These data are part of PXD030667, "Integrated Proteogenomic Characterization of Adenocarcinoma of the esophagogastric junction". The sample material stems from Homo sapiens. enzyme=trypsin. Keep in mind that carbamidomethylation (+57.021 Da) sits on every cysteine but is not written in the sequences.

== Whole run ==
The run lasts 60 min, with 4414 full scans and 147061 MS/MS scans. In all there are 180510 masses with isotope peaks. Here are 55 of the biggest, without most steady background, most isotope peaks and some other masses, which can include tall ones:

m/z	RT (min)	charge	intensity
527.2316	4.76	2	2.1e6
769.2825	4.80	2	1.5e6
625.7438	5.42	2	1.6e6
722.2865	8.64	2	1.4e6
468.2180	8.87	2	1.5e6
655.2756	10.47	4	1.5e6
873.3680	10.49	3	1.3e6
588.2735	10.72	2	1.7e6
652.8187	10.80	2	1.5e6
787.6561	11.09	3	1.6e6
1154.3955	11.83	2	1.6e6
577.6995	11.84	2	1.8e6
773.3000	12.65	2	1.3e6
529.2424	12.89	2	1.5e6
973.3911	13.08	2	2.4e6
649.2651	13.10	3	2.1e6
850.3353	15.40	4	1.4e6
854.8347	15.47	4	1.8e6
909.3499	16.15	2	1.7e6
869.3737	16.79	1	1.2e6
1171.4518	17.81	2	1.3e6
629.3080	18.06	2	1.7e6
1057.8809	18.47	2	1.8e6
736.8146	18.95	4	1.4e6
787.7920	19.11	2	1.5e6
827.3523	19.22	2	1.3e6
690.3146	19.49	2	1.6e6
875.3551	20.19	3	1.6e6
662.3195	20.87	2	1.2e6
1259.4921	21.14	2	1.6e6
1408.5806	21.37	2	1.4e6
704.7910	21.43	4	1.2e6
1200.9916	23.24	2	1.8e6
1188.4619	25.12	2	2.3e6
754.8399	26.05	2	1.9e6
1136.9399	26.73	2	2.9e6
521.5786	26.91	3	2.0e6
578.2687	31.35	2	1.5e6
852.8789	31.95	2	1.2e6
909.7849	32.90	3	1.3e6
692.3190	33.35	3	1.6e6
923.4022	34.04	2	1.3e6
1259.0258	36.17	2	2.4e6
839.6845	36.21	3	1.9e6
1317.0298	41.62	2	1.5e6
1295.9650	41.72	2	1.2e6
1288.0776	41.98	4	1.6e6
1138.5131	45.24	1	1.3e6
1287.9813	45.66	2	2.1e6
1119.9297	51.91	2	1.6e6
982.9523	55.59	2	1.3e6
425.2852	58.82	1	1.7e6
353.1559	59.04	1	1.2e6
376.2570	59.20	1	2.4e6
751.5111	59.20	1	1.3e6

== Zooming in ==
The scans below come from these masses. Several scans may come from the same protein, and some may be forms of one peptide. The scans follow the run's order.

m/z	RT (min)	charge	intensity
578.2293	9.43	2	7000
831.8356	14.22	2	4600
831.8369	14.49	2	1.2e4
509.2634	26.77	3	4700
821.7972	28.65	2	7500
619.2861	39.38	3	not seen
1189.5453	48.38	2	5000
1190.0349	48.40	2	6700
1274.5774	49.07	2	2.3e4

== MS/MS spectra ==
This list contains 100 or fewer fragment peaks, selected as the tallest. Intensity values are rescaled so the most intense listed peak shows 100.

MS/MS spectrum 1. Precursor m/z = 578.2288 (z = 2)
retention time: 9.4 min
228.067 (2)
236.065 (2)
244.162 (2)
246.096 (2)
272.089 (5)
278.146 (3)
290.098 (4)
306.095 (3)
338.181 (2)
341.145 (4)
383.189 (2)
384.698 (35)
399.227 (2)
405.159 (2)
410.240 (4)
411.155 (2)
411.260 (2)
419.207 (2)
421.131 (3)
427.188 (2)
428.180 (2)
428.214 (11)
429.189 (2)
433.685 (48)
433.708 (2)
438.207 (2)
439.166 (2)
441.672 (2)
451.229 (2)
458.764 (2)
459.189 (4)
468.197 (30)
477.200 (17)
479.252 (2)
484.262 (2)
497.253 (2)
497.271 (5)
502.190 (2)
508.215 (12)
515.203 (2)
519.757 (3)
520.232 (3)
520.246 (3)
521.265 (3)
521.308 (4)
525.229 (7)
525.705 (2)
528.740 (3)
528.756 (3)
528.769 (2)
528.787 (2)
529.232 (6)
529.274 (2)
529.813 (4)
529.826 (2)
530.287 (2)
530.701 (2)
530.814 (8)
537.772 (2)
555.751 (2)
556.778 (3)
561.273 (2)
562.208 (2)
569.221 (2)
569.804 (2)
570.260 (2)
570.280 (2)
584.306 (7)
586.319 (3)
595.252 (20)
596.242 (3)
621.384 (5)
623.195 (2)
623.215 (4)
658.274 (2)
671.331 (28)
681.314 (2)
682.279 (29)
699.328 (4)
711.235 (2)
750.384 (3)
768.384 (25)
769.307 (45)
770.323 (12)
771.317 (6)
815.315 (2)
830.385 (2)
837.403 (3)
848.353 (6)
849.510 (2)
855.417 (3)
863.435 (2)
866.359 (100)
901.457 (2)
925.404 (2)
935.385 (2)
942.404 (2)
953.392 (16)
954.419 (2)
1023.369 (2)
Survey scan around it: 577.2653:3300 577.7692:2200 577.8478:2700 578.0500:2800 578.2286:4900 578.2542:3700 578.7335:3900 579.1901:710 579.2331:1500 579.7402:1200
Fragment ions: 244.16: y2, 508.22: y4, 595.25: y5, 682.28: y6, 769.31: y7, 866.36: y8, 433.69: y8++, 953.39: y9, 477.20: y9++, 290.10: b3, 410.24: y4-H3PO4, 497.27: y5-H3PO4, 584.31: y6-H3PO4, 671.33: y7-H3PO4, 768.38: y8-H3PO4, 848.35: y8-H2O, 384.70: y8-H3PO4++, 855.42: y9-H3PO4, 935.39: y9-H2O, 428.21: y9-H3PO4++, 468.20: y9-H2O++, 272.09: b3-H2O, 569.22: p-H2O++
Leading candidate: DSSPSSSPS(+79.97)PK (98%)
Protein: Rab11 family-interacting protein 1 (RAB11FIP1, Q6WKZ4)

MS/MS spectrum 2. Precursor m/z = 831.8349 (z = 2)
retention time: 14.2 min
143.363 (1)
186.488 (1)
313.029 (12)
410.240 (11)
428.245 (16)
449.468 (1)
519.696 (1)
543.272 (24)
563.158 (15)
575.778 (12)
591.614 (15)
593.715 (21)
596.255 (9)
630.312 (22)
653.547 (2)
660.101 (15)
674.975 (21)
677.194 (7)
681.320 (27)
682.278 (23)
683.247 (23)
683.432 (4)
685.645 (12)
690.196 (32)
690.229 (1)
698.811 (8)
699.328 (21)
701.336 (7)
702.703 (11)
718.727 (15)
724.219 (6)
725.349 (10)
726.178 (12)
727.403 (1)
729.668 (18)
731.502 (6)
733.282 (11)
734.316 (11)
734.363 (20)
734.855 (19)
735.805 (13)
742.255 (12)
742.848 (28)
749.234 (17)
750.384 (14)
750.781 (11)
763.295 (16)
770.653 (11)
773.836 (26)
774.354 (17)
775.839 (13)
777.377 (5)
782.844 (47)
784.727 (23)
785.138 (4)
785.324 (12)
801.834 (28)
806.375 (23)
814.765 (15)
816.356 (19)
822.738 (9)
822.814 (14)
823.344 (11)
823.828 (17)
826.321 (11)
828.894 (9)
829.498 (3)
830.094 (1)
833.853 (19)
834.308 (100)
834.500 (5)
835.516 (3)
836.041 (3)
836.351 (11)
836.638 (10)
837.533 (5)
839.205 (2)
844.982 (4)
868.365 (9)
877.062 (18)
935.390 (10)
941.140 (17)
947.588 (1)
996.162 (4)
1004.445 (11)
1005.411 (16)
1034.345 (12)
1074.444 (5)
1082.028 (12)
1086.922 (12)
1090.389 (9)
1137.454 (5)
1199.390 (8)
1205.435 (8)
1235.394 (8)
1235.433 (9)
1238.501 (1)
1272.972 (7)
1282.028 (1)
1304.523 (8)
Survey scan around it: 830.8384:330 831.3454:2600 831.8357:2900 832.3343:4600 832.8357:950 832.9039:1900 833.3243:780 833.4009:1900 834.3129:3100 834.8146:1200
Fragment ions: 682.28: y6, 428.25: b4, 543.27: b5, 630.31: b6, 1235.43: b11, 935.39: y9-H3PO4, 410.24: b4-H2O, 699.33: b7-H3PO4, 1137.45: b11-H3PO4, 782.84: p-H3PO4++
Leading candidate: GEIKDSS(+79.97)PSSS(+79.97)PSPK (40%); alternatively GEIKDSS(+79.97)PSSSPS(+79.97)PK (15%); alternatively GEIKDSSPS(+79.97)SS(+79.97)PSPK (10%); alternatively GEIKDSS(+79.97)PSS(+79.97)SPSPK (10%)
Too few site-determining ions to place the modification firmly.
Protein: Rab11 family-interacting protein 1 (RAB11FIP1, Q6WKZ4), if the peptide is right

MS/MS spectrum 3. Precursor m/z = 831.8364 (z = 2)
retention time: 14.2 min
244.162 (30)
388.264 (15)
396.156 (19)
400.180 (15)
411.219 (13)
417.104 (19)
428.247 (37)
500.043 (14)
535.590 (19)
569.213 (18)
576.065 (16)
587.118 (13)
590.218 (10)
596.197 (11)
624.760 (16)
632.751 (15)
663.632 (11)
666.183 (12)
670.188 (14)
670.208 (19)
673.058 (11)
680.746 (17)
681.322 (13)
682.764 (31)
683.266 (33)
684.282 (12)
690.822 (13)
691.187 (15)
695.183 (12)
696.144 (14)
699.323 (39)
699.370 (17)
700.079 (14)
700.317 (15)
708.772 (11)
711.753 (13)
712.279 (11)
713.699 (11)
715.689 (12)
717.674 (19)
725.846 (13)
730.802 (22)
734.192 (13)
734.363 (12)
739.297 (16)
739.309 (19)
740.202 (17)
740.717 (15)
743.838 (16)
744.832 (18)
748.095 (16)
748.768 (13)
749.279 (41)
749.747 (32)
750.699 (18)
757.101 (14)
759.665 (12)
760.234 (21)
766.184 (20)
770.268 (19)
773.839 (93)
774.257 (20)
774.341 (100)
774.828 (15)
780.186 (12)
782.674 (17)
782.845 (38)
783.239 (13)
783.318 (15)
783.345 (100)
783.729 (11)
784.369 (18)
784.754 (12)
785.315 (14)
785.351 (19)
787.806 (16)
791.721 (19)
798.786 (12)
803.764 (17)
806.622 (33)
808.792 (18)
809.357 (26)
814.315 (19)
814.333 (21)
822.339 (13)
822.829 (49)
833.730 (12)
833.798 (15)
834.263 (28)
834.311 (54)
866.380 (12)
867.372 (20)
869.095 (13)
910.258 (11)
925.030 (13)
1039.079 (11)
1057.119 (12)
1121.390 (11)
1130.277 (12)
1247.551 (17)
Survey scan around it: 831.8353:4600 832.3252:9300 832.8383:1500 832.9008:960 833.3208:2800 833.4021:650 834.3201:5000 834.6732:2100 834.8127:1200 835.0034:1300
Fragment ions: 244.16: y2, 866.38: y8, 428.25: b4, 411.22: b4-NH3, 699.32: b7-H3PO4, 782.85: p-H3PO4++, 822.83: p-H2O++
Leading candidate: GEIKDS(+79.97)SPSSS(+79.97)PSPK (30%); alternatively GEIKDS(+79.97)SPS(+79.97)SSPSPK (5%); alternatively GEIKDSS(+79.97)PSSS(+79.97)PSPK (5%); alternatively GEIKDS(+79.97)SPSS(+79.97)SPSPK (5%)
Too few site-determining ions to place the modification firmly.
Protein: Rab11 family-interacting protein 1 (RAB11FIP1, Q6WKZ4), if the peptide is right

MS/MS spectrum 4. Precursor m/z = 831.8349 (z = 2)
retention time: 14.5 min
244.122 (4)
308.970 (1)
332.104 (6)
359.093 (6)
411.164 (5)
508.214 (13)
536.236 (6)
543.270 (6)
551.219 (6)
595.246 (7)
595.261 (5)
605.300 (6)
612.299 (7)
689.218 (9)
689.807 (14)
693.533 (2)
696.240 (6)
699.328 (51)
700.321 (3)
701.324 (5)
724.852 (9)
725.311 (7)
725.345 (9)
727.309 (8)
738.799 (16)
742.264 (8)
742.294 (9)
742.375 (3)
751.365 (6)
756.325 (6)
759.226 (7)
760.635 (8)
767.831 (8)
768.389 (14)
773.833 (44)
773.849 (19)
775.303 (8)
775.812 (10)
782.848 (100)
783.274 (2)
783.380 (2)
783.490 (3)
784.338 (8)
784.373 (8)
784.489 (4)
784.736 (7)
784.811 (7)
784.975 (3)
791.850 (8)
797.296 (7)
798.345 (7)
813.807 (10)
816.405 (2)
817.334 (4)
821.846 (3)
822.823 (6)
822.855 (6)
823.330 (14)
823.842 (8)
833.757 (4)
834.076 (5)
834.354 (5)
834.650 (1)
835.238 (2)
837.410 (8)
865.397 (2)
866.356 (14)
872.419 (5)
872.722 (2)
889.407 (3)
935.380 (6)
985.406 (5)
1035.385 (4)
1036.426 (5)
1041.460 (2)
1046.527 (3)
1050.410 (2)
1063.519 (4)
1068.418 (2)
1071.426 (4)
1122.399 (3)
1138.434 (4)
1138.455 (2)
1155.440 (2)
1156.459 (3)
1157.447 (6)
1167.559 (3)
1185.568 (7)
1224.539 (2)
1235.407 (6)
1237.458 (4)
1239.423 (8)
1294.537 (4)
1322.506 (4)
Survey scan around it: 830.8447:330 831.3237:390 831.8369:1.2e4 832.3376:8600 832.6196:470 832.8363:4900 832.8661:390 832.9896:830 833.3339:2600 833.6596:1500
Relative to scan 1, this peptide measures about 507.21 Da heavier. Recurring here: that scan's y4, y5 and y8. Moved by the same mass: that scan's b3 to 797.30 (b7 here).
Fragment ions: 411.16: y3, 508.21: y4, 595.25: y5, 866.36: y8, 1235.41: y11, 738.80: y13++, 543.27: b5, 797.30: b7, 1068.42: b10, 1155.44: b11, 768.39: y8-H3PO4, 935.38: y9-H3PO4, 689.81: y13-H3PO4++, 612.30: b6-H2O, 699.33: b7-H3PO4, 1050.41: b10-H2O, 1138.43: b11-NH3, 782.85: p-H3PO4++, 822.82: p-H2O++, 823.33: p-NH3++
Leading candidate: GEIKDSS(+79.97)PSSSPS(+79.97)PK (80%); alternatively GEIKDS(+79.97)SPSSSPS(+79.97)PK (20%)
Too few site-determining ions to place the modification firmly.
Protein: Rab11 family-interacting protein 1 (RAB11FIP1, Q6WKZ4)

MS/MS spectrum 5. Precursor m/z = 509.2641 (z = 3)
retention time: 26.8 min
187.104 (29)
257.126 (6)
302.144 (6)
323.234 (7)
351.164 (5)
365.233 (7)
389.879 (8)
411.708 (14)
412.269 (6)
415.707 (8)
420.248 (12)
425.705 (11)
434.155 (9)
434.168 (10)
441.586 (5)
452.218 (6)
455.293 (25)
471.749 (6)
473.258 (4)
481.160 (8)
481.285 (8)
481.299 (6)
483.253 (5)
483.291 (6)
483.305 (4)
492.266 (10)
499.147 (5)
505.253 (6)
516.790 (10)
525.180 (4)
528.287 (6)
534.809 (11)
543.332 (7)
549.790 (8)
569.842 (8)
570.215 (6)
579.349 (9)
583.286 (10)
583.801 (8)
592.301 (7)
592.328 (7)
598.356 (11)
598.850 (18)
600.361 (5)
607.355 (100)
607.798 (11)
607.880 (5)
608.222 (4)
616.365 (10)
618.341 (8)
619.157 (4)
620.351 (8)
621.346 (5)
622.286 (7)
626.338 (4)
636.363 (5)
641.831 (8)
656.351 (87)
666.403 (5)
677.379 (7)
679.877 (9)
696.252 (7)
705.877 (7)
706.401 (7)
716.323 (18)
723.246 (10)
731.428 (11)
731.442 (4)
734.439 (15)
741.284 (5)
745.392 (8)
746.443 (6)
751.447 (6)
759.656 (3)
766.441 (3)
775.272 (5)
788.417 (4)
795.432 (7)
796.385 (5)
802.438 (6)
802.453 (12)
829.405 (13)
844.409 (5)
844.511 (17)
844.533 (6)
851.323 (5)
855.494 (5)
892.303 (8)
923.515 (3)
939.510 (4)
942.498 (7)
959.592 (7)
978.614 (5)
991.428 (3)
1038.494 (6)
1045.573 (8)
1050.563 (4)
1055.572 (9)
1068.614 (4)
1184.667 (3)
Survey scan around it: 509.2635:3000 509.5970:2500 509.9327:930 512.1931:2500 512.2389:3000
Fragment ions: 412.27: y3, 716.32: y5, 829.41: y6, 942.50: y7, 471.75: y7++, 1055.57: y8, 528.29: y8++, 592.33: y9++, 656.35: y11++, 705.88: y12++, 481.29: y4-H3PO4, 618.34: y5-H3PO4, 731.43: y6-H3PO4, 844.51: y7-H3PO4, 543.33: y9-H3PO4++, 583.80: y9-NH3++, 607.36: y11-H3PO4++, 257.13: int GAQ, 570.22: int HS(+79.97)HK
Leading candidate: DVGAQILLHS(+79.97)HKK (99%)
Protein: Cytosolic non-specific dipeptidase (CNDP2, Q96KP4)

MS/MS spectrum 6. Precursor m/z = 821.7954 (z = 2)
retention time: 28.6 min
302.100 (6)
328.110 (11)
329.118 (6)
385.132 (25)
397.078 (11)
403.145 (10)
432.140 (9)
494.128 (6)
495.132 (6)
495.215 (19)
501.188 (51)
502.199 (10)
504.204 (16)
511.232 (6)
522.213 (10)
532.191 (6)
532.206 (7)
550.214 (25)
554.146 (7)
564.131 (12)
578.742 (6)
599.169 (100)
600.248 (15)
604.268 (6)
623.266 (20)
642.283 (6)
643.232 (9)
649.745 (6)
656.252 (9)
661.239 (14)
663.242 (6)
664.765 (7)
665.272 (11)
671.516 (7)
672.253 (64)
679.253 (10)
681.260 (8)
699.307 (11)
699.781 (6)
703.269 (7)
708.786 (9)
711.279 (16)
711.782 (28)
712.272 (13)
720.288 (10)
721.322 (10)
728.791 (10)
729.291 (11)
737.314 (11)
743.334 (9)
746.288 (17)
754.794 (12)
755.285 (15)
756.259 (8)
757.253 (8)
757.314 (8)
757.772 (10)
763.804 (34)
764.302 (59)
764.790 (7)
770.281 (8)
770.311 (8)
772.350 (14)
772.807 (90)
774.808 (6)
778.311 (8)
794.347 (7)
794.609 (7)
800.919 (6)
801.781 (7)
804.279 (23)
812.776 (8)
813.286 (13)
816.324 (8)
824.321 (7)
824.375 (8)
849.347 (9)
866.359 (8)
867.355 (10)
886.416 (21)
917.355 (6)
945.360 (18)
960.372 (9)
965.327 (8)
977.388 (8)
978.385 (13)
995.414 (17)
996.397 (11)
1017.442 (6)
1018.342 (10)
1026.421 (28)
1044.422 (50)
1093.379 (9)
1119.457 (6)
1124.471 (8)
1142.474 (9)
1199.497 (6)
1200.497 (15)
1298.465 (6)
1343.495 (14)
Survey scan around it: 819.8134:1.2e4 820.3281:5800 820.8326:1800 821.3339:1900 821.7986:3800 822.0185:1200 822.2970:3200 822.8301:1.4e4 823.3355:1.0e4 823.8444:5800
Fragment ions: 599.17: y5, 1093.38: y9, 403.15: b4, 550.21: b5, 679.25: b6, 945.36: b8, 1044.42: b9, 729.29: b13++, 397.08: y3-H2O, 501.19: y5-H3PO4, 737.31: y7-H3PO4, 866.36: y8-H3PO4, 995.41: y9-H3PO4, 1142.47: y10-H3PO4, 1199.50: y11-H3PO4, 600.25: y11-H3PO4++, 664.77: y12-H3PO4++, 328.11: b3-H2O, 385.13: b4-H2O, 532.21: b5-H2O, 661.24: b6-H2O, 1026.42: b9-H2O, 720.29: b13-H2O++, 917.36: a8, 772.81: p-H3PO4++, 813.29: p-NH3++, 495.22: int EEHV, 665.27: y12-H3PO4++ isotope
Leading candidate: ESEGFEEHVPSDNS(+79.97) (65%); alternatively ESEGFEEHVPS(+79.97)DNS (35%)
Too few site-determining ions to place the modification firmly.
Protein: Protein yippee-like 5 (YPEL5, P62699)

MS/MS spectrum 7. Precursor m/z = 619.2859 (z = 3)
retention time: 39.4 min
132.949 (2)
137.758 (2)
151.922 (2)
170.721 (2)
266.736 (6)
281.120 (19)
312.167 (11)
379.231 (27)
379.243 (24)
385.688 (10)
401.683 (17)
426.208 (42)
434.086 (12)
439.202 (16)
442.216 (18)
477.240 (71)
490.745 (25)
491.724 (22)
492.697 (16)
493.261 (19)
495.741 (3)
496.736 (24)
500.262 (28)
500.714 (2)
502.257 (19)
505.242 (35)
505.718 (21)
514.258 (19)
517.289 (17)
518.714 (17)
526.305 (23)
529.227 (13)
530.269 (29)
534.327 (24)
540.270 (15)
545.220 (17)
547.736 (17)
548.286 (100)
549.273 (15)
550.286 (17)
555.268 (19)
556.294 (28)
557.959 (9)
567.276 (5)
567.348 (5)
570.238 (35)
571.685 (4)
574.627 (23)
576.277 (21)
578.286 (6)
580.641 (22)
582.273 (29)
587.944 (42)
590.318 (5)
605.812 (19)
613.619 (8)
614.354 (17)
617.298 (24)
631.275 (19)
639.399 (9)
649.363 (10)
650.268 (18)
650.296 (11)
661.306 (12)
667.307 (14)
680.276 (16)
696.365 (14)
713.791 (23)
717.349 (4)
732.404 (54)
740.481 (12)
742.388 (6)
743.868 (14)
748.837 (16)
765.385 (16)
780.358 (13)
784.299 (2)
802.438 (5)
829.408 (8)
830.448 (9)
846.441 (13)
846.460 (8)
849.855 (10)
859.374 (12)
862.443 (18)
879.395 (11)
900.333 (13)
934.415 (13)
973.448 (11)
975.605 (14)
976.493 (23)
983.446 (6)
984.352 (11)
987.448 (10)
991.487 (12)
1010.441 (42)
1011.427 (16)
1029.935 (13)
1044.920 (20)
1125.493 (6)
Fragment ions: 477.24: y4, 548.29: y5, 732.40: y7, 846.44: y8, 379.24: b3, 526.31: b4, 780.36: b6, 1010.44: b8, 505.72: b8++, 530.27: y5-H2O, 829.41: y8-NH3, 605.81: b11-H3PO4++, 613.62: p-NH3+++
Leading candidate: KHLFS(+79.97)STENLAAGSWK (45%); alternatively KHLFSS(+79.97)TENLAAGSWK (35%); alternatively KHLFSST(+79.97)ENLAAGSWK (10%)
Too few site-determining ions to place the modification firmly.
Protein: Rab11 family-interacting protein 1 (RAB11FIP1, Q6WKZ4)

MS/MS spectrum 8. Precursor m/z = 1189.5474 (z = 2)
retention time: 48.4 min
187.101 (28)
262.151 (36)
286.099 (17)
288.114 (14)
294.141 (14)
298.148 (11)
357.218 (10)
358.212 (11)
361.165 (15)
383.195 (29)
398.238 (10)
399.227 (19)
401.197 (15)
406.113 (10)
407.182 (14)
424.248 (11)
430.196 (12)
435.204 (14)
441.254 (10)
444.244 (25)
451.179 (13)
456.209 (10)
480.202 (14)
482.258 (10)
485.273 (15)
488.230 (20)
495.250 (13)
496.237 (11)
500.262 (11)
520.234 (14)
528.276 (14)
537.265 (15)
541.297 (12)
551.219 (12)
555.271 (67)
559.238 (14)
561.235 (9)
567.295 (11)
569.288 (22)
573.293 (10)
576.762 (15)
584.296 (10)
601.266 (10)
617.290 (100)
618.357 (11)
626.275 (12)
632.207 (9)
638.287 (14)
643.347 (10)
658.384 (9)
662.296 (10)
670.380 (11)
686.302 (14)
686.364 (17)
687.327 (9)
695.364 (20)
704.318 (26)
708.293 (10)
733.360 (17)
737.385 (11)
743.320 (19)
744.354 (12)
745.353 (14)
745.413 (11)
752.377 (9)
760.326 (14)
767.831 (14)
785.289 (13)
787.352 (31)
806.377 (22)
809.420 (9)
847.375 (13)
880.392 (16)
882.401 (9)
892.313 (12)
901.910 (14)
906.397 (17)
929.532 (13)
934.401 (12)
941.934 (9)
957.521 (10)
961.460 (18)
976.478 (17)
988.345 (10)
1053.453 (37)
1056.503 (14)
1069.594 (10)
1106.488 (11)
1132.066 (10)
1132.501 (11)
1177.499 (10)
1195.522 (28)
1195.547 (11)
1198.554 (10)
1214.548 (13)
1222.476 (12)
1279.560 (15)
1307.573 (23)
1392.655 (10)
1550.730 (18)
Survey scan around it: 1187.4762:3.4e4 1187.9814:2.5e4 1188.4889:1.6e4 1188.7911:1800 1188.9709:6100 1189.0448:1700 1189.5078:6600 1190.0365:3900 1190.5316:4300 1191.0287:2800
Fragment ions: 262.15: y2, 520.23: y4, 617.29: y5, 1222.48: y10, 767.83: y13++, 357.22: b4, 444.24: b5, 573.29: b6, 686.36: b7, 957.52: b10, 686.30: y6-H3PO4, 787.35: y7-H3PO4, 1053.45: y9-H3PO4, 1195.52: y11-H3PO4, 662.30: y12-H3PO4++, 555.27: b6-H2O, 929.53: a10, 406.11: int HTS(+79.97)
Leading candidate: SVVASELSALQAAEHTS(+79.97)PEESR (75%); alternatively SVVASELSALQAAEHT(+79.97)SPEESR (25%)
Too few site-determining ions to place the modification firmly.
Protein: BEN domain-containing protein 7 (BEND7, Q8N7W2)

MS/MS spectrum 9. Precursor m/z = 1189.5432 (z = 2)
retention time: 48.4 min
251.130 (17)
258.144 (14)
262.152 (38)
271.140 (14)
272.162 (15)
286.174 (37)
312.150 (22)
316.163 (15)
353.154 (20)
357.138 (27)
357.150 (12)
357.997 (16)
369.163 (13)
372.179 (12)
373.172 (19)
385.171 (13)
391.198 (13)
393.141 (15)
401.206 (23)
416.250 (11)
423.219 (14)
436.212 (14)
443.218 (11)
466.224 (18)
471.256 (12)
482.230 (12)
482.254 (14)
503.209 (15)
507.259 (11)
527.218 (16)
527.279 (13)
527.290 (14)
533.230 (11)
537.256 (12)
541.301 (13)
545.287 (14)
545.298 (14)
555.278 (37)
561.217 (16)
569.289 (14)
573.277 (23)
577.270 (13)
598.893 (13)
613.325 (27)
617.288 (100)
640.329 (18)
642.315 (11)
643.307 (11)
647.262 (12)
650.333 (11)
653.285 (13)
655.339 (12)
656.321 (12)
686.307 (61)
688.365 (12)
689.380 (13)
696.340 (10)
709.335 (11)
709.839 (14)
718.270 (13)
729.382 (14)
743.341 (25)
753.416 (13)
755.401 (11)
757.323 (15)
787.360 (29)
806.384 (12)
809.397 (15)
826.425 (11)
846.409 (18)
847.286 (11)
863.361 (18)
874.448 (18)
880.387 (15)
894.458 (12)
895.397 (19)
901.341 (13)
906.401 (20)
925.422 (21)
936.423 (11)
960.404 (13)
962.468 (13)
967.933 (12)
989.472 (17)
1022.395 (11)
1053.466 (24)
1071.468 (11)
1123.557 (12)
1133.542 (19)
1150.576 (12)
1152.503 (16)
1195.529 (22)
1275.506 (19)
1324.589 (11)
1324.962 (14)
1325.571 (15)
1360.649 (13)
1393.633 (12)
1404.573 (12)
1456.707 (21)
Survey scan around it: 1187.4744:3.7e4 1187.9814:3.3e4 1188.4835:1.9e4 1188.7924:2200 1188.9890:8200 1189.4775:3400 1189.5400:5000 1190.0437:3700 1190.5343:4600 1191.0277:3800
Fragment ions: 262.15: y2, 391.20: y3, 617.29: y5, 1022.40: y8, 647.26: y11++, 967.93: y17++, 286.17: b3, 503.21: y4-NH3, 686.31: y6-H3PO4, 787.36: y7-H3PO4, 1053.47: y9-H3PO4, 1195.53: y11-H3PO4, 1275.51: y11-H2O, 962.47: y18-H3PO4++, 555.28: b6-H2O, 755.40: b8-H2O, 826.43: b9-H2O, 258.14: int VAS, 271.14: int QAA, 272.16: int LSA, 401.21: int ASEL
Leading candidate: SVVASELSALQAAEHTS(+79.97)PEESR (98%)
Protein: BEN domain-containing protein 7 (BEND7, Q8N7W2)

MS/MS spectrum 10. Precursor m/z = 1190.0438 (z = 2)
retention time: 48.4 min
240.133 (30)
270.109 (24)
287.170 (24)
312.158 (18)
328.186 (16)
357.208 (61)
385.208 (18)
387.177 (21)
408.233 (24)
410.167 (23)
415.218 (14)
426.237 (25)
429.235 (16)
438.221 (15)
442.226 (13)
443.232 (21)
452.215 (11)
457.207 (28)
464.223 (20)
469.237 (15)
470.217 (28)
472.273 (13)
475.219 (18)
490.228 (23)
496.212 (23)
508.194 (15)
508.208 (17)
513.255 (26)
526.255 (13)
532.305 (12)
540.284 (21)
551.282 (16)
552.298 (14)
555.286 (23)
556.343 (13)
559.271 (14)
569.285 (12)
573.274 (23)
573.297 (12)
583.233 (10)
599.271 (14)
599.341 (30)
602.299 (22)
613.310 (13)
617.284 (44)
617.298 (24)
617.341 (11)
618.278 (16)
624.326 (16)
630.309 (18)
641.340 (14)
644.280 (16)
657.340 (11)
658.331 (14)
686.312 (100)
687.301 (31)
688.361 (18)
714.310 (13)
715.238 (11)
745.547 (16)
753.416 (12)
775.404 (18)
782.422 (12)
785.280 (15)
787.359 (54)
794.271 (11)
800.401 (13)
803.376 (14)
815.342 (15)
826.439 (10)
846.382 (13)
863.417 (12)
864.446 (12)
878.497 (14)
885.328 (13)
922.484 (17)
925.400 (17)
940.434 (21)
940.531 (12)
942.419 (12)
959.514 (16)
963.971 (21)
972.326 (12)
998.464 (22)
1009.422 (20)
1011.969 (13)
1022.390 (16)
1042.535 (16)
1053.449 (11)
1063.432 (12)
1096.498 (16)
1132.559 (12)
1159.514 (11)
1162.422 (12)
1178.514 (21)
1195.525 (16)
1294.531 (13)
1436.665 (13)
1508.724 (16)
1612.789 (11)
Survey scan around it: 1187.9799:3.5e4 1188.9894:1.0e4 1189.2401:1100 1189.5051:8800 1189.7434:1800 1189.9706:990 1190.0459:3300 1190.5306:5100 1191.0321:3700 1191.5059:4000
Fragment ions: 617.28: y5, 885.33: y7, 1022.39: y8, 1096.50: y20++, 357.21: b4, 573.30: b6, 599.27: y5-H2O, 686.31: y6-H3PO4, 787.36: y7-H3PO4, 1053.45: y9-H3PO4, 1195.53: y11-H3PO4, 1436.67: y13-H3PO4, 426.24: b5-H2O, 555.29: b6-H2O, 826.44: b9-H2O
Leading candidate: SVVASELSALQAAEHTS(+79.97)PEESR via the M+1 peak (30%)
Protein: BEN domain-containing protein 7 (BEND7, Q8N7W2), if the peptide is right

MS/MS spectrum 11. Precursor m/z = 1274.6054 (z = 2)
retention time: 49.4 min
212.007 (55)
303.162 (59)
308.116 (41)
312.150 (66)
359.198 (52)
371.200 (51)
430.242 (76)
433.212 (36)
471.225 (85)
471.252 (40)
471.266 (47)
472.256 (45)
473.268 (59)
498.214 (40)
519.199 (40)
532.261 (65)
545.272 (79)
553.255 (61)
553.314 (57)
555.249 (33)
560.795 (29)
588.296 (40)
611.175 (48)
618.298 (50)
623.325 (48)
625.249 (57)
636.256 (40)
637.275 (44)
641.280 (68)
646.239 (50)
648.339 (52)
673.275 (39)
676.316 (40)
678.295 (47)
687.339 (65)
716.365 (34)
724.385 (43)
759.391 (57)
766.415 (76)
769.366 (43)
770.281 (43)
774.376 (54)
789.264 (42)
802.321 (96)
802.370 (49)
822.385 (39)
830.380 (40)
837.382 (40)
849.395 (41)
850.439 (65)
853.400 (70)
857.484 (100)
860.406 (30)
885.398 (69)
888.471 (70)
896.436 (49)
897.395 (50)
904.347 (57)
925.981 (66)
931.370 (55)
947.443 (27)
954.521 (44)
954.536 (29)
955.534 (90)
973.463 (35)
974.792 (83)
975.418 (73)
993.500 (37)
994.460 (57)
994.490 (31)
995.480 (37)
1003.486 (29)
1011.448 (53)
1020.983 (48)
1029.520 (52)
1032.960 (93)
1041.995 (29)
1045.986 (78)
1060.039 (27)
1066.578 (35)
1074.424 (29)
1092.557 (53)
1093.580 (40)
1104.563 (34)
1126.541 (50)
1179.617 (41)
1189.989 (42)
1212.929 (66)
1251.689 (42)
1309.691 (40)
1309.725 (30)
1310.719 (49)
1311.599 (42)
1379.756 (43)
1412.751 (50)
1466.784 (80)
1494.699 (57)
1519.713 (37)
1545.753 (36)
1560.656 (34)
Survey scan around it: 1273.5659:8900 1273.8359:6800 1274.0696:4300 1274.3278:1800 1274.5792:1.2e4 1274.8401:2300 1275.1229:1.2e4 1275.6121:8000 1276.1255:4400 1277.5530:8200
Fragment ions: 857.48: y9, 954.54: y10, 1251.69: y13, 1379.76: y15, 1466.78: y16, 888.47: y20-NH3++
Leading candidate: M(+15.99)TSS(+79.97)PVGPGTASAGPSLPGGALPTSVR (40%); alternatively M(+15.99)TS(+79.97)SPVGPGTASAGPSLPGGALPTSVR (10%); alternatively M(+15.99)T(+79.97)SSPVGPGTASAGPSLPGGALPTSVR (5%)
Too few site-determining ions to place the modification firmly.
Protein: Nuclear receptor coactivator 6 (NCOA6, Q14686), if the peptide is right

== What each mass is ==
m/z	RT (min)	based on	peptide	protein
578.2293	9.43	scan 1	DSSPSSSPS(+79.97)PK	RAB11FIP1
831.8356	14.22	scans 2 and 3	GEIKDSS(+79.97)PSSS(+79.97)PSPK (only a guess)	RAB11FIP1, if the peptide is right
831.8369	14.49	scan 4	GEIKDSS(+79.97)PSSSPS(+79.97)PK (site uncertain)	RAB11FIP1
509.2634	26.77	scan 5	DVGAQILLHS(+79.97)HKK	CNDP2
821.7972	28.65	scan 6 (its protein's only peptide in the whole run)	ESEGFEEHVPSDNS(+79.97) (site uncertain)	YPEL5 (rests on one peptide)
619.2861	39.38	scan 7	KHLFS(+79.97)STENLAAGSWK (site uncertain)	RAB11FIP1
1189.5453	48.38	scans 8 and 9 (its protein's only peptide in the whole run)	SVVASELSALQAAEHTS(+79.97)PEESR	BEND7 (rests on one peptide)
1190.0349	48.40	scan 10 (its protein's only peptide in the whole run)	SVVASELSALQAAEHTS(+79.97)PEESR via the M+1 peak (only a guess)	BEND7, if the peptide is right (rests on one peptide)
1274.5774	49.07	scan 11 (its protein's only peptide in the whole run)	M(+15.99)TSS(+79.97)PVGPGTASAGPSLPGGALPTSVR (only a guess)	NCOA6, if the peptide is right (rests on one peptide)

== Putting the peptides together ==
- Scans 1, 4 and 7: 3 peptides of Rab11 family-interacting protein 1 (RAB11FIP1, Q6WKZ4). These scans cover residues 333-347 and 352-367 of its 1283 residues. Scans 2 and 3 may belong here too.